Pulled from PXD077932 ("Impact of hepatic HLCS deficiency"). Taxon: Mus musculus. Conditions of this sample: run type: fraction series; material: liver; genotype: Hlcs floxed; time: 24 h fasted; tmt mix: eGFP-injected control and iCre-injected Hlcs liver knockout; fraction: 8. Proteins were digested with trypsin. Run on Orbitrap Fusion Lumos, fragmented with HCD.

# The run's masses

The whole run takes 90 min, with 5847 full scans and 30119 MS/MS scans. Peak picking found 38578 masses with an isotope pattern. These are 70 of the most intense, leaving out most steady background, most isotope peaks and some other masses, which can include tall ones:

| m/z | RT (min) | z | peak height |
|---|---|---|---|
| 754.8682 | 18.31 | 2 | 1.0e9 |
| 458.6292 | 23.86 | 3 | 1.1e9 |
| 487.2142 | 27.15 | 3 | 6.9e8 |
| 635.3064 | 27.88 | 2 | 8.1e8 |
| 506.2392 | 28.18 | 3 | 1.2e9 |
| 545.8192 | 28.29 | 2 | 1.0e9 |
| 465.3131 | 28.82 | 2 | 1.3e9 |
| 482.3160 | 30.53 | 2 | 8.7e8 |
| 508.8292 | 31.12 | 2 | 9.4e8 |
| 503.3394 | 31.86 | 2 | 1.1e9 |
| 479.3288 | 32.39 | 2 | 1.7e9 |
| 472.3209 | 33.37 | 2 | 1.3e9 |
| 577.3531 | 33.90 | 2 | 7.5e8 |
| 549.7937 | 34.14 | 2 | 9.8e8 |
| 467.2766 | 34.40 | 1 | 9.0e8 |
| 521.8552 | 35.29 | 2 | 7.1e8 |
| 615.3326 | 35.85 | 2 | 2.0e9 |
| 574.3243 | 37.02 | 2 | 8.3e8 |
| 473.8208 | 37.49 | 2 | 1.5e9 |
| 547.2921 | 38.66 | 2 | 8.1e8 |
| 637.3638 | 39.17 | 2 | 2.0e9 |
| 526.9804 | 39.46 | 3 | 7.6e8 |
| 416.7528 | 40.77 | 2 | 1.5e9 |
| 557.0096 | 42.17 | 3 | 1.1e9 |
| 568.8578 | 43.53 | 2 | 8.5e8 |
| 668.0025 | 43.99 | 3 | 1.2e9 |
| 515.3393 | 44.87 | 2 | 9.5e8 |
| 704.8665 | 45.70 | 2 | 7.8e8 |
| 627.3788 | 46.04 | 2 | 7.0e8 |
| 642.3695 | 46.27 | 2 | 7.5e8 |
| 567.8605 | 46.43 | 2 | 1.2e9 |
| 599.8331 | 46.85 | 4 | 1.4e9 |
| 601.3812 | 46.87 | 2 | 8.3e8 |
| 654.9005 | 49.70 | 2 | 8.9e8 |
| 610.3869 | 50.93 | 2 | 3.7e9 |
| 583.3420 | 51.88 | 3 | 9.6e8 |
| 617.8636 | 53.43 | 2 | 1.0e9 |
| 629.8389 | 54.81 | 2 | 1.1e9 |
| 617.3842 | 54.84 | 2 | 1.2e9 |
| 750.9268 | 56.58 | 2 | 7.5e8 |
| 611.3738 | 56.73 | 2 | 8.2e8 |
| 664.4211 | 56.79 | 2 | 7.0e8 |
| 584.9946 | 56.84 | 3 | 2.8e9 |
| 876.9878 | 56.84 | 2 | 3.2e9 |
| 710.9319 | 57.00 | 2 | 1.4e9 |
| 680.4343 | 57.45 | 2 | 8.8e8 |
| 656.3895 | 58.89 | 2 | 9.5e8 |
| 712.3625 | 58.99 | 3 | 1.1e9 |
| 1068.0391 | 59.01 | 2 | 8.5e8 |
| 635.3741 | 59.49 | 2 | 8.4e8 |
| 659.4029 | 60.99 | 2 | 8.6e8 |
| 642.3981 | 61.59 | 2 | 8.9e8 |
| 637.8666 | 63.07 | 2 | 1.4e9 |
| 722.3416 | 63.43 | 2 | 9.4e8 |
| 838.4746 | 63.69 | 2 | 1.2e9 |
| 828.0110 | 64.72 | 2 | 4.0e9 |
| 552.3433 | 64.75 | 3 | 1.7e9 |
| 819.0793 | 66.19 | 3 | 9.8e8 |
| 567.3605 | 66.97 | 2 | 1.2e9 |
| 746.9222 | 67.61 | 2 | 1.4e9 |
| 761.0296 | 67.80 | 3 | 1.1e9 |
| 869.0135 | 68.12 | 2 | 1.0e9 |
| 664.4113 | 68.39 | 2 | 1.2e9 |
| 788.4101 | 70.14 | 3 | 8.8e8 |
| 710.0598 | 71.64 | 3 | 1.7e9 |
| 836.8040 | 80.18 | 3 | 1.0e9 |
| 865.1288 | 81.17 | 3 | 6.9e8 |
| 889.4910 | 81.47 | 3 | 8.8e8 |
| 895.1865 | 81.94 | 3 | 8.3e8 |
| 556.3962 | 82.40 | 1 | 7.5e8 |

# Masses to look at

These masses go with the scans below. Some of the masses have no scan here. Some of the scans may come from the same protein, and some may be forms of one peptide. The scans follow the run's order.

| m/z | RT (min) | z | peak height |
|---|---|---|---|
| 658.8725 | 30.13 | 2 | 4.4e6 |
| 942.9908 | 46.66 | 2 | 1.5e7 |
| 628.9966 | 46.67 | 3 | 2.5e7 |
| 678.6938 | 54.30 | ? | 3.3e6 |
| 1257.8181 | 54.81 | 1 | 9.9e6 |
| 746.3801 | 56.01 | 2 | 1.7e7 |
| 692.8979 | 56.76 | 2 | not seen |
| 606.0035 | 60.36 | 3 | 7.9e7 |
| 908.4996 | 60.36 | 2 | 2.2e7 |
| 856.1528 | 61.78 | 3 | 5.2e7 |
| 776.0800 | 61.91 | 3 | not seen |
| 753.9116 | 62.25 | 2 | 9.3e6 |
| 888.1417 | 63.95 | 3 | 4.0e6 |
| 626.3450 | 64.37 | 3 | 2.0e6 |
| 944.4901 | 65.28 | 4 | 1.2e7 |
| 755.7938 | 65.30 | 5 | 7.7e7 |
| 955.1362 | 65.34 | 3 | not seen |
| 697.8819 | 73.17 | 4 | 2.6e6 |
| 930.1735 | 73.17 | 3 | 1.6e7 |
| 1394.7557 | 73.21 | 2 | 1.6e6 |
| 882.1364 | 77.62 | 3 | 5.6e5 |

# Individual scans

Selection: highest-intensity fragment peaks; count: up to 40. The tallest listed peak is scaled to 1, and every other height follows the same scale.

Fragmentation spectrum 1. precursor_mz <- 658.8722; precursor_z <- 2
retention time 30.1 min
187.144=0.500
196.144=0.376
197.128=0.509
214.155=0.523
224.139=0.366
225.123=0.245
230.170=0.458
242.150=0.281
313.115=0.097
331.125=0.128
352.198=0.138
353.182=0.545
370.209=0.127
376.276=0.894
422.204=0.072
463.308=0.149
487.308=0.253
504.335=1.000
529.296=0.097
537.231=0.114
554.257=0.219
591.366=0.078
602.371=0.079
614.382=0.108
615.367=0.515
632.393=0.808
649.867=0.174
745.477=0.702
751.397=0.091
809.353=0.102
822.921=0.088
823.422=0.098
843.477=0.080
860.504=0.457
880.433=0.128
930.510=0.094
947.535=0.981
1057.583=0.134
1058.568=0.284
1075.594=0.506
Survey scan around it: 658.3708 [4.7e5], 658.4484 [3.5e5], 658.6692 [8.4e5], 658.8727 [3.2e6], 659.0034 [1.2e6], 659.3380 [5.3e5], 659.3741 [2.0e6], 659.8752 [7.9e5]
Fragment ions: {"y1 +K(tmt)": 376.276, "y2 +Q": 504.335, "y3 +Q": 632.393, "y4 +L": 745.477, "y5 +D": 860.504, "y6 +S": 947.535, "y7 +Q": 1075.594, "b2 +QL": 242.150, "b3 +Q": 370.209, "y2-NH3": 487.308, "y3-H2O": 614.382, "y3-NH3": 615.367, "y5-NH3": 843.477, "y6-NH3": 930.510, "y7-H2O": 1057.583, "y7-NH3": 1058.568, "y7-H2O 2+": 529.296, "b2-H2O": 224.139, "b2-NH3": 225.123, "b3-H2O": 352.198, "b3-NH3": 353.182, "b5-H2O": 554.257, "a2": 214.155, "prec-H2O 2+": 649.867, "QSD-H2O internal": 313.115, "QSD internal": 331.125, "tag ion": 230.170}
Call: QLQSDLQQK(tmt)
Estimated probability: 0.99

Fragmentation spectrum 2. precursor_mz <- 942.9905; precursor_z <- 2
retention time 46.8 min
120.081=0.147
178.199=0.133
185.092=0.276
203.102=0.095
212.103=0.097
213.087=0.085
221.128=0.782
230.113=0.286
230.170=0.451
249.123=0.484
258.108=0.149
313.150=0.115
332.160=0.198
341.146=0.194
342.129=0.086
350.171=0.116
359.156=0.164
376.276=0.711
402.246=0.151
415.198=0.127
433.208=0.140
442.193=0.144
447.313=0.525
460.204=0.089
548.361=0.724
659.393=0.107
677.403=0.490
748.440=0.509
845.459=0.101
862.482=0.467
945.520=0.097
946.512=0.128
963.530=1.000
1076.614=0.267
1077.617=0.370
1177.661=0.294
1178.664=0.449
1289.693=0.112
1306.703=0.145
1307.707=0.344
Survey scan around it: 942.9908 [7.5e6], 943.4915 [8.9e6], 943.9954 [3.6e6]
Fragment ions: {"y1 +K(tmt)": 376.276, "y2 +A": 447.313, "y3 +T": 548.361, "y4 +E": 677.403, "y5 +A": 748.440, "y6 +N": 862.482, "y7 +T": 963.530, "y8 +I": 1076.614, "y9 +T": 1177.661, "y10 +E": 1306.703, "b2 +TF": 249.123, "b3 +T": 350.171, "y4-H2O": 659.393, "y6-NH3": 845.459, "y7-H2O": 945.520, "y7-NH3": 946.512, "b3-H2O": 332.160, "b4-H2O": 433.208, "a2": 221.128, "TT-H2O internal": 185.092, "TT internal": 203.102, "TQ-H2O internal": 212.103, "TQ internal": 230.113, "QE internal": 258.108, "TQE-H2O internal": 341.146, "TQE internal": 359.156, "TTQE internal": 460.204, "F immonium": 120.081, "tag ion": 230.170}
Call: TFTTQETITNAETAK(tmt)
Estimated probability: 0.99

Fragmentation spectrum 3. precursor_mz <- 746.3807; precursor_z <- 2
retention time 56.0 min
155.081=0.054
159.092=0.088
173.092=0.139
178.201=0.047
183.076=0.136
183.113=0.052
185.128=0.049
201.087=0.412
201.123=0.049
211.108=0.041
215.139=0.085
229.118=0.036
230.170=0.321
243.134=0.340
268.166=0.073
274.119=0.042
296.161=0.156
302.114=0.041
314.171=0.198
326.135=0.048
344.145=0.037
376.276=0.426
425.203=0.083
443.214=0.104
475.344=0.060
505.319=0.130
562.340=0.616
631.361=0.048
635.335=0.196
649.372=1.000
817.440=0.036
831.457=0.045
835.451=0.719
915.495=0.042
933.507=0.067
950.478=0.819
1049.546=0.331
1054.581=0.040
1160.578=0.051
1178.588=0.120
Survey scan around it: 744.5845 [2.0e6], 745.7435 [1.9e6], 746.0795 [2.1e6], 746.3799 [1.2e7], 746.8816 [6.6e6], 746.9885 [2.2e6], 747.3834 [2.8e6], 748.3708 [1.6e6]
Fragment ions: {"y1 +K(tmt)": 376.276, "y2 +E": 505.319, "y3 +G": 562.340, "y4 +S": 649.372, "y5 +W": 835.451, "y6 +D": 950.478, "y7 +V": 1049.546, "y8 +E": 1178.588, "b2 +EA": 201.087, "b3 +L": 314.171, "b4 +E": 443.214, "y4-H2O": 631.361, "y5-H2O": 817.440, "y8-H2O": 1160.578, "b2-H2O": 183.076, "b3-H2O": 296.161, "b4-H2O": 425.203, "a2": 173.092, "AL internal": 185.128, "EV-CO internal": 201.123, "EV-H2O internal": 211.108, "LE-CO internal": 215.139, "EV internal": 229.118, "LE internal": 243.134, "WS internal": 274.119, "DW internal": 302.114, "EVD-H2O internal": 326.135, "EVD internal": 344.145, "W immonium": 159.092, "tag ion": 230.170}
Call: EALEVDWSGEK(tmt)
Estimated probability: 0.99

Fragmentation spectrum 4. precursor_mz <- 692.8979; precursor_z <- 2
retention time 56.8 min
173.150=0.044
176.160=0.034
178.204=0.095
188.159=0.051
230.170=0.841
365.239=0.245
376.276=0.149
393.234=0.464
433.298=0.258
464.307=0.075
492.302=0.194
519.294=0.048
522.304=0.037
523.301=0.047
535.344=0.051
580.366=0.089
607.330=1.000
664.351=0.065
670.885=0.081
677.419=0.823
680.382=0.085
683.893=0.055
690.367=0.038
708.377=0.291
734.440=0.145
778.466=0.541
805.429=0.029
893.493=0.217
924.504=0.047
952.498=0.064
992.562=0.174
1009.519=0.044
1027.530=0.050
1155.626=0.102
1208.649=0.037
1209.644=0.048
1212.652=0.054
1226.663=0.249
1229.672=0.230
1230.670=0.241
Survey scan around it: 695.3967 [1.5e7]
Fragment ions: {"y1 +K(tmt)": 376.276, "y2 +G": 433.298, "y3 +F": 580.366, "y4 +P": 677.419, "y5 +T": 778.466, "y6 +D": 893.493, "y7 +V": 992.562, "b1 +(tmt)-Y": 393.234, "b2 +V": 492.302, "b3 +D": 607.330, "b4 +T": 708.377, "b5 +P": 805.429, "b6 +F": 952.498, "b7 +G": 1009.519, "b4-H2O": 690.367, "a1": 365.239, "a2": 464.307, "a4": 680.382, "a6": 924.504, "prec-H2O 2+": 683.893, "tag ion": 230.170}
Call: (tmt)-YVDTPFGK(tmt)
Estimated probability: 0.99

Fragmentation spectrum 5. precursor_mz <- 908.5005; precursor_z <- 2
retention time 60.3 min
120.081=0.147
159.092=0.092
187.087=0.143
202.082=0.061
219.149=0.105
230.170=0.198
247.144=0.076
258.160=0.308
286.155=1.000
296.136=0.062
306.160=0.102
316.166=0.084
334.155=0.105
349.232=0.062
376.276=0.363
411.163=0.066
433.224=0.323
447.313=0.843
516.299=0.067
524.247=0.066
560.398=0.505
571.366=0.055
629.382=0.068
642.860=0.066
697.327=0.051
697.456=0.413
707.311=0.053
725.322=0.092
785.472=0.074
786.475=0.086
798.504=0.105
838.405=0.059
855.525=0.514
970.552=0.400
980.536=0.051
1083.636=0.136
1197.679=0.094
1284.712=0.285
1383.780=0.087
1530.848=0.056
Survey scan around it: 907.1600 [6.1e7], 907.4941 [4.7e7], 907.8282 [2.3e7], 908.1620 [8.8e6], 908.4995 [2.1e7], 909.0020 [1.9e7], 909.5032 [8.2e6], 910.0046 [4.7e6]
Fragment ions: {"y1 +K(tmt)": 376.276, "y2 +A": 447.313, "y3 +I": 560.398, "y4 +H": 697.456, "y5 +T": 798.504, "y6 +G": 855.525, "y7 +D": 970.552, "y8 +I": 1083.636, "y9 +N": 1197.679, "y10 +S": 1284.712, "y10 2+": 642.860, "y11 +V": 1383.780, "y12 +F": 1530.848, "b2 +VW": 286.155, "b3 +F": 433.224, "a2": 258.160, "SN internal": 202.082, "FV-CO internal": 219.149, "FV internal": 247.144, "GTH internal": 296.136, "WF-CO internal": 306.160, "WF internal": 334.155, "DGTH internal": 411.163, "F immonium": 120.081, "W immonium": 159.092, "tag ion": 230.170}
Call: VWFVSNIDGTHIAK(tmt)
Estimated probability: 0.99

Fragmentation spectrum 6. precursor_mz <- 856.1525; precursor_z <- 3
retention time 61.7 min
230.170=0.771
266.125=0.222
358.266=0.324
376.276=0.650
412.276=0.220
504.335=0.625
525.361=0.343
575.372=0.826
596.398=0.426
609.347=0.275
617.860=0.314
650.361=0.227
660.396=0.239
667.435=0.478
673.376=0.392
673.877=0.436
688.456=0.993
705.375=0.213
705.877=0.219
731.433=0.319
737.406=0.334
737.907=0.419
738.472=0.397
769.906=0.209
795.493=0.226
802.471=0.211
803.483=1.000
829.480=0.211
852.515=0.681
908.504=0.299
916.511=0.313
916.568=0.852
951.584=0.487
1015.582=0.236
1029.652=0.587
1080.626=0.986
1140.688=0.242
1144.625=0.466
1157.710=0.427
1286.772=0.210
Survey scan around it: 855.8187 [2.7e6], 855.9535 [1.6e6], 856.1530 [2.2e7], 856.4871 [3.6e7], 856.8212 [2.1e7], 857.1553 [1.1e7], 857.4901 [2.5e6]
Fragment ions: {"y1 +K(tmt)": 376.276, "y2 +Q": 504.335, "y3 +A": 575.372, "y4 +L": 688.456, "y5 +D": 803.483, "y6 +L": 916.568, "y7 +L": 1029.652, "y8 +Q": 1157.710, "b4": 660.396, "b5 +A": 731.433, "b6 +A": 802.471, "b8 +GG": 916.511, "b9 +V": 1015.582, "b10 +E": 1144.625, "b12 2+ +HQ": 705.375, "y1-H2O": 358.266, "y8-NH3": 1140.688, "b2-CH4SO": 412.276, "b3-CH4SO": 525.361, "b4-CH4SO": 596.398, "b5-CH4SO": 667.435, "b6-CH4SO": 738.472, "b7-CH4SO": 795.493, "b8-CH4SO": 852.515, "b9-CH4SO": 951.584, "b10-CH4SO": 1080.626, "HQ internal": 266.125, "tag ion": 230.170, "b12 2+ isotope": 705.877}
Call: (tmt)-M(ox)VLAAAGGVEHQQLLDLAQK(tmt)
Estimated probability: 0.99

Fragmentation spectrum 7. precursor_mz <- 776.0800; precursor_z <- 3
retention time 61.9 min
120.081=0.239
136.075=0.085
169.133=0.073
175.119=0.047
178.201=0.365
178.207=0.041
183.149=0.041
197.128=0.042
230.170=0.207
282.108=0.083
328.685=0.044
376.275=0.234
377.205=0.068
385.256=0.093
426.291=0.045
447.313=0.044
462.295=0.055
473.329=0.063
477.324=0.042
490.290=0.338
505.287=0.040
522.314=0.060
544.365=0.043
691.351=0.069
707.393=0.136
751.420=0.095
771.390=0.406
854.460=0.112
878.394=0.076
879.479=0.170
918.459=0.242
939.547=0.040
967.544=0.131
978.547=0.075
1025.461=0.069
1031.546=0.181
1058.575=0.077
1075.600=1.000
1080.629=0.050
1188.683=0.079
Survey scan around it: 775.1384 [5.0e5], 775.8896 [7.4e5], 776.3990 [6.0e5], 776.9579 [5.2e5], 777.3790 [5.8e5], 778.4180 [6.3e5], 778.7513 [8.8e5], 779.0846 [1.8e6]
Fragment ions: {"y1 +R": 175.119, "y3 +PI": 385.256, "y4 +H": 522.314, "y6 +TQ": 751.420, "y7 +Q": 879.479, "y8 +V": 978.547, "y9 +P": 1075.600, "y10 +I": 1188.683, "b1 +(tmt)-M(ox)": 377.205, "b2 +I": 490.290, "b5 +P(ox)C(cam)D": 878.394, "b6 +F": 1025.461, "y4-NH3": 505.287, "y9-NH3": 1058.575, "b2-CH4SO": 426.291, "a2": 462.295, "PV-CO internal": 169.133, "PV internal": 197.128, "PVQTQH internal": 691.351, "F immonium": 120.081, "tag ion": 230.170}
Call: (tmt)-M(ox)IP(ox)C(cam)DFLIPVQTQHPIR
Estimated probability: 0.75
Alternative assignments: something else [0.25]

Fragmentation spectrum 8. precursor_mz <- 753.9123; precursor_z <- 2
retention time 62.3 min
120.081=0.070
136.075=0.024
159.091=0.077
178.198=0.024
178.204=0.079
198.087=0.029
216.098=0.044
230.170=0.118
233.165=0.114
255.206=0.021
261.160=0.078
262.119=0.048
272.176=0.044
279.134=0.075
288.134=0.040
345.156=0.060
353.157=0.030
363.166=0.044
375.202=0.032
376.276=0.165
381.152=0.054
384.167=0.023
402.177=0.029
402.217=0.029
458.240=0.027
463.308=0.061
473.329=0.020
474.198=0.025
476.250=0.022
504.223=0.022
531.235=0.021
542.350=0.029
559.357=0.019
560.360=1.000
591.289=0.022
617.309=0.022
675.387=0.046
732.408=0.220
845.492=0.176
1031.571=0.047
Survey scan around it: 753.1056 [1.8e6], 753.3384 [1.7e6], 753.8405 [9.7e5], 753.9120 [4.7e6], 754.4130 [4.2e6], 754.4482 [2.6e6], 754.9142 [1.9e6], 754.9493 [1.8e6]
Fragment ions: {"y1 +K(tmt)": 376.276, "y2 +S": 463.308, "y3 +P": 560.360, "y4 +D": 675.387, "y5 +G": 732.408, "y6 +L": 845.492, "y7 +W": 1031.571, "b2 +IF": 261.160, "b3 +N": 375.202, "b4 +T": 476.250, "y3-H2O": 542.350, "b4-H2O": 458.240, "a2": 233.165, "NT-H2O internal": 198.087, "NT internal": 216.098, "FN internal": 262.119, "TW internal": 288.134, "FNT-H2O internal": 345.156, "FNT internal": 363.166, "NTW-H2O internal": 384.167, "NTW internal": 402.177, "F immonium": 120.081, "W immonium": 159.091, "tag ion": 230.170}
Call: IFNTWLGDPSK(tmt)
Estimated probability: 0.99

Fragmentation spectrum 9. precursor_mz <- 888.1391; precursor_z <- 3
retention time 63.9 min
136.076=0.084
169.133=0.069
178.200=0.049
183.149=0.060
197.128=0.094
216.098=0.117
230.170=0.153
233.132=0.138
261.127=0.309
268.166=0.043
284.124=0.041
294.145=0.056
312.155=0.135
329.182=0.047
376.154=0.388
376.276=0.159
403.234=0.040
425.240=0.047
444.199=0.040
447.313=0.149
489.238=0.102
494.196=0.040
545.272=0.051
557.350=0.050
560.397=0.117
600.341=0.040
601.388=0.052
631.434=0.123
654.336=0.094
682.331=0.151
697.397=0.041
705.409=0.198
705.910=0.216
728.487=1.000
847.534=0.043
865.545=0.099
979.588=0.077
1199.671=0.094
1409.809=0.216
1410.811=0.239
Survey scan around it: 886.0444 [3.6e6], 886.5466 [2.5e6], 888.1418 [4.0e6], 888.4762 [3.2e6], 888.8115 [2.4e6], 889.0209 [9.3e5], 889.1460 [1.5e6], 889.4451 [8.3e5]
Fragment ions: {"y1 +K(tmt)": 376.276, "y2 +A": 447.313, "y3 +L": 560.397, "y4 +A": 631.434, "y5 +P": 728.487, "y6 +H": 865.545, "y7 +N": 979.588, "y9 +GY": 1199.671, "y9 2+": 600.341, "y11 +PI": 1409.809, "y11 2+": 705.409, "b2 +M(ox)L": 261.127, "b3 +D": 376.154, "b4 +L": 489.238, "b2-CH4SO": 197.128, "b3-CH4SO": 312.155, "b4-CH4SO": 425.240, "a2": 233.132, "SQ internal": 216.098, "PIG internal": 268.166, "SQI internal": 329.182, "PIGYN internal": 545.272, "PIGYNH internal": 682.331, "Y immonium": 136.076, "tag ion": 230.170, "y11 2+ isotope": 705.910, "y11 isotope": 1410.811}
Call: M(ox)LDLYSQISSVPIGYNHPALAK(tmt)
Estimated probability: 0.99

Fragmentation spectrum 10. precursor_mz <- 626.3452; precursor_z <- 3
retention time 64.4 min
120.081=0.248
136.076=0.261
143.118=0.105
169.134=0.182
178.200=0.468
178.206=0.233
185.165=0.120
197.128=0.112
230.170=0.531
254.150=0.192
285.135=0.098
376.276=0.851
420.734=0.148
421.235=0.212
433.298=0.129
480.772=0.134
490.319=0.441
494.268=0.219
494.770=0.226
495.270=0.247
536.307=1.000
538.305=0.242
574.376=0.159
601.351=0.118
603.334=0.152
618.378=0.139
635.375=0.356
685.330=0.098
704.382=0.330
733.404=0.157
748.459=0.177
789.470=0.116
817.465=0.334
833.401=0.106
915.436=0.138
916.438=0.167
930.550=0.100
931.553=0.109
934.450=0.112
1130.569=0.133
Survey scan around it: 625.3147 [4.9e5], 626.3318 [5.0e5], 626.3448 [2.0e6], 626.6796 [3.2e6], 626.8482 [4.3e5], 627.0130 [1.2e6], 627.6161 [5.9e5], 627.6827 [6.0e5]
Fragment ions: {"y1 +K(tmt)": 376.276, "y2 +C(cam)": 536.307, "y3 +V": 635.375, "y4 +L": 748.459, "b6": 685.330, "b8-H2O": 915.436, "F immonium": 120.081, "tag ion": 230.170}
Call: EGITFHFTPVLVC(cam)K(tmt)
Estimated probability: 0.90

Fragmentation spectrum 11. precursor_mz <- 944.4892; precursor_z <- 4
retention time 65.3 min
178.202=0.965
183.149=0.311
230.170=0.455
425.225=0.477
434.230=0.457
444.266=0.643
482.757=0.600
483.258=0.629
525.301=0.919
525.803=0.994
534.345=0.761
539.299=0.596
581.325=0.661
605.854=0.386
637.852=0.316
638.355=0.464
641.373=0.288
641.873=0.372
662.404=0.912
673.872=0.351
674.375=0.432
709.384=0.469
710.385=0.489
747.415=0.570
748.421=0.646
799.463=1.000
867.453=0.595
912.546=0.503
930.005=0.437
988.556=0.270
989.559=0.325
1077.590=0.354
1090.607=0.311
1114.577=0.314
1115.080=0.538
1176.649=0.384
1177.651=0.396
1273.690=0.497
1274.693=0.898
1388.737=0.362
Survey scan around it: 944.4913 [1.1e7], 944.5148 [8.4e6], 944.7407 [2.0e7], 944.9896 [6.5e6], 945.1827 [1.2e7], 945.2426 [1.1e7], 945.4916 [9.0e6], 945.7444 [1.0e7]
Fragment ions: {"y3 +GTK(tmt)": 534.345, "y4 +Q": 662.404, "y5 +H": 799.463, "y6 +I": 912.546, "b2 +(tmt)-VD": 444.266, "b3 +H": 581.325, "b4 +Q": 709.384, "b6 +TG": 867.453, "b6 2+": 434.230, "b7 2+ +P": 482.757, "b8 +I": 1077.590, "b8 2+": 539.299, "b9 +V": 1176.649, "b11 2+ +WG": 710.385, "b6-H2O 2+": 425.225, "tag ion": 230.170, "b7 2+ isotope": 483.258, "b9 isotope": 1177.651}
Call: (tmt)-VDHQTGPIVWGEPGTN(deam)GQHAFYQLIHQGTK(tmt)
Estimated probability: 0.85
Alternative assignments: something else [0.15]

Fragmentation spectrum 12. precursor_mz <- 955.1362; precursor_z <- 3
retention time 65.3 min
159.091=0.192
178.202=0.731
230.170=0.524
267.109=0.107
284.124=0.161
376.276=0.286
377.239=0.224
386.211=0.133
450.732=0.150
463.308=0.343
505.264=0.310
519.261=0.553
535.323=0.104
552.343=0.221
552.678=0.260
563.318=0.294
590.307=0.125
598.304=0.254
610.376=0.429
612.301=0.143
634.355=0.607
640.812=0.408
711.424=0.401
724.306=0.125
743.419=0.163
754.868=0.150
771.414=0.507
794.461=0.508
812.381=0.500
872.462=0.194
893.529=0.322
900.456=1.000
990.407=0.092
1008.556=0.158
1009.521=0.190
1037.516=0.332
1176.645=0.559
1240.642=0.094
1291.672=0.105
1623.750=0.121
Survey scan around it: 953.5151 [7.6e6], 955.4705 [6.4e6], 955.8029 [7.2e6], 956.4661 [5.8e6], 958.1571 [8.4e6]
Fragment ions: {"y1 +K(tmt)": 376.276, "y2 +S": 463.308, "y3 +F": 610.376, "y4 +T": 711.424, "y9": 1240.642, "b1 +(tmt)-F": 377.239, "b2 +W": 563.318, "b3 +A": 634.355, "b4 +H": 771.414, "b4 2+": 386.211, "b5 +E": 900.456, "b5 2+": 450.732, "b6 +H": 1037.516, "b6 2+": 519.261, "b7 2+ +W": 612.301, "b8 2+ +G": 640.812, "b10 2+ +LD": 754.868, "b11 +D": 1623.750, "b11 2+": 812.381, "y5-CH4SO": 794.461, "y6-CH4SO": 893.529, "y7-CH4SO": 1008.556, "y9-CH4SO": 1176.645, "y10-CH4SO": 1291.672, "a2": 535.323, "a4": 743.419, "a5": 872.462, "a6": 1009.521, "HE internal": 267.109, "DPA internal": 284.124, "W immonium": 159.091, "tag ion": 230.170}
Call: (tmt)-FWAHEHWGLDDPADVM(ox)TFSK(tmt)
Estimated probability: 0.99

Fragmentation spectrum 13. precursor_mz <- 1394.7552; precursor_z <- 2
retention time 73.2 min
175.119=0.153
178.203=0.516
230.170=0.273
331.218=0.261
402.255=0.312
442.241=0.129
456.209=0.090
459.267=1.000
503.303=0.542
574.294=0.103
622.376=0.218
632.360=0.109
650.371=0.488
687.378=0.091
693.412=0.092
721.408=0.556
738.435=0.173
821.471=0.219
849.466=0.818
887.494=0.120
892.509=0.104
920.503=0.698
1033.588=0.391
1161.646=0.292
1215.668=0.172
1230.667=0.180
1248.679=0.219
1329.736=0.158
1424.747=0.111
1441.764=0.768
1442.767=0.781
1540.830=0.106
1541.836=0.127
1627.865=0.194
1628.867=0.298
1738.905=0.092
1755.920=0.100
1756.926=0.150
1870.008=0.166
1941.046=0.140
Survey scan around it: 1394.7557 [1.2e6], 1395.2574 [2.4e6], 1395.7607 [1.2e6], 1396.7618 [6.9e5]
Fragment ions: {"y1 +R": 175.119, "y4 +NGL": 459.267, "y5 +D": 574.294, "y6 +L": 687.378, "y8 +SI": 887.494, "y11 +TQV": 1215.668, "y13 +PE": 1441.764, "y14 +V": 1540.830, "y15 +S": 1627.865, "y16 +Q": 1755.920, "b1 +(tmt)-T": 331.218, "b2 +A": 402.255, "b3 +T": 503.303, "b4 +F": 650.371, "b5 +A": 721.408, "b6 +Q": 849.466, "b7 +A": 920.503, "b8 +L": 1033.588, "b9 +Q": 1161.646, "b10 +S": 1248.679, "y4-NH3": 442.241, "y13-NH3": 1424.747, "y16-NH3": 1738.905, "b4-H2O": 632.360, "b10-H2O": 1230.667, "b11-H2O": 1329.736, "a4": 622.376, "a5": 693.412, "a6": 821.471, "a7": 892.509, "PETQ internal": 456.209, "tag ion": 230.170, "y13 isotope": 1442.767, "y14 isotope": 1541.836, "y15 isotope": 1628.867, "y16 isotope": 1756.926}
Call: (tmt)-TATFAQALQSVPETQVSILDNGLR
Estimated probability: 0.99

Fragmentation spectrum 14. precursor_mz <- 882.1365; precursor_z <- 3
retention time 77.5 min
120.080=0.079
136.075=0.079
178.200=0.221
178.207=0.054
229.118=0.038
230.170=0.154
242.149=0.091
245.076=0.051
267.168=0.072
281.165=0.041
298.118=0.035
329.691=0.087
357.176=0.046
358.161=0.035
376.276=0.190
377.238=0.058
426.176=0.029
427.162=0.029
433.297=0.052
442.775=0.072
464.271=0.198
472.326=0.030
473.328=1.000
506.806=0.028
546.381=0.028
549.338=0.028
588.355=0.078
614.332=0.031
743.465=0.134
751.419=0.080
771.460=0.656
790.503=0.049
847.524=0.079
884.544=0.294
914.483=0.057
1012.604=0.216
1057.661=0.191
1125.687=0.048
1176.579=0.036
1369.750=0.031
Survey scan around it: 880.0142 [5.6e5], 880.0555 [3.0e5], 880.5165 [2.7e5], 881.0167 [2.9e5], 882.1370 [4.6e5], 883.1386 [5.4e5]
Fragment ions: {"y1 +K(tmt)": 376.276, "y2 +P": 473.328, "y3 +D": 588.355, "y4 +Y": 751.419, "y5 +Y": 914.483, "y7 +DF": 1176.579, "b1 +(tmt)-F": 377.238, "b2 +S": 464.271, "b5 +PPI": 771.460, "b6 +L": 884.544, "b7 +Q": 1012.604, "b8 +L": 1125.687, "b10 +DE": 1369.750, "a5": 743.465, "LD internal": 229.118, "LQ internal": 242.149, "DE internal": 245.076, "QLD internal": 357.176, "LDE internal": 358.161, "PPILQ internal": 549.338, "F immonium": 120.080, "Y immonium": 136.075, "tag ion": 230.170}
Call: (tmt)-FSPPILQLDEVDFYYDPK(tmt)
Estimated probability: 0.99

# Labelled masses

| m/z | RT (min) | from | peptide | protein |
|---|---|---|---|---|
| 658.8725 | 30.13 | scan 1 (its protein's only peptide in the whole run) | QLQSDLQQK(tmt) | Iqgap1 (rests on one peptide) |
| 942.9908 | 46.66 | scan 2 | TFTTQETITNAETAK(tmt) | Gpi |
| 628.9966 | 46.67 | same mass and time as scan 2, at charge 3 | TFTTQETITNAETAK(tmt) | Gpi |
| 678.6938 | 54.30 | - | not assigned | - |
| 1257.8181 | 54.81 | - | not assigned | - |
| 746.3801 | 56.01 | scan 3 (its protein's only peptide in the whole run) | EALEVDWSGEK(tmt) | Sae1 (rests on one peptide) |
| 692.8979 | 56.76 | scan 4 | (tmt)-YVDTPFGK(tmt) | Mtap |
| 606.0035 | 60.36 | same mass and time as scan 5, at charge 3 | VWFVSNIDGTHIAK(tmt) | Gpi |
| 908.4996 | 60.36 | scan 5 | VWFVSNIDGTHIAK(tmt) | Gpi |
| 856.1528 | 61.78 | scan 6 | (tmt)-M(ox)VLAAAGGVEHQQLLDLAQK(tmt) | Uqcrc1 |
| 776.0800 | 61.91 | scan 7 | (tmt)-M(ox)IP(ox)C(cam)DFLIPVQTQHPIR (uncertain) | Gpi, if the peptide is right |
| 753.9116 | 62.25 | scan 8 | IFNTWLGDPSK(tmt) | Abat |
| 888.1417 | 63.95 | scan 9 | M(ox)LDLYSQISSVPIGYNHPALAK(tmt) | Abat |
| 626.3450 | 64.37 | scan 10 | EGITFHFTPVLVC(cam)K(tmt) | Adpgk |
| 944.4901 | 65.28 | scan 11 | (tmt)-VDHQTGPIVWGEPGTN(deam)GQHAFYQLIHQGTK(tmt) | Gpi |
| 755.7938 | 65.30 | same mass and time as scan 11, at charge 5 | (tmt)-VDHQTGPIVWGEPGTN(deam)GQHAFYQLIHQGTK(tmt) | Gpi |
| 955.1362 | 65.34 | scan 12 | (tmt)-FWAHEHWGLDDPADVM(ox)TFSK(tmt) | Abat |
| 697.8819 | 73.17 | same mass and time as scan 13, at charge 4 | (tmt)-TATFAQALQSVPETQVSILDNGLR | Uqcrc1 |
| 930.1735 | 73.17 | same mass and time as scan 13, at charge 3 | (tmt)-TATFAQALQSVPETQVSILDNGLR | Uqcrc1 |
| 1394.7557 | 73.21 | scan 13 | (tmt)-TATFAQALQSVPETQVSILDNGLR | Uqcrc1 |
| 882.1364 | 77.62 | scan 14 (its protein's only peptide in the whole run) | (tmt)-FSPPILQLDEVDFYYDPK(tmt) | Abcf3 (rests on one peptide) |

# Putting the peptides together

- Scans 2, 5 and 11: 3 peptides of Glucose-6-phosphate isomerase (Gpi, P06745). These scans cover residues 181-194, 212-226 and 371-400 of its 558 residues. Scan 7 may belong here too.
- Scans 6 and 13: 2 peptides of Cytochrome b-c1 complex subunit 1, mitochondrial (Uqcrc1, Q9CZ13). These scans cover residues 35-58 and 229-248 of its 480 residues.
- Scans 8, 9 and 12: 3 peptides of 4-aminobutyrate aminotransferase, mitochondrial (Abat, P61922). These scans cover residues 93-114, 338-357 and 378-388 of its 500 residues.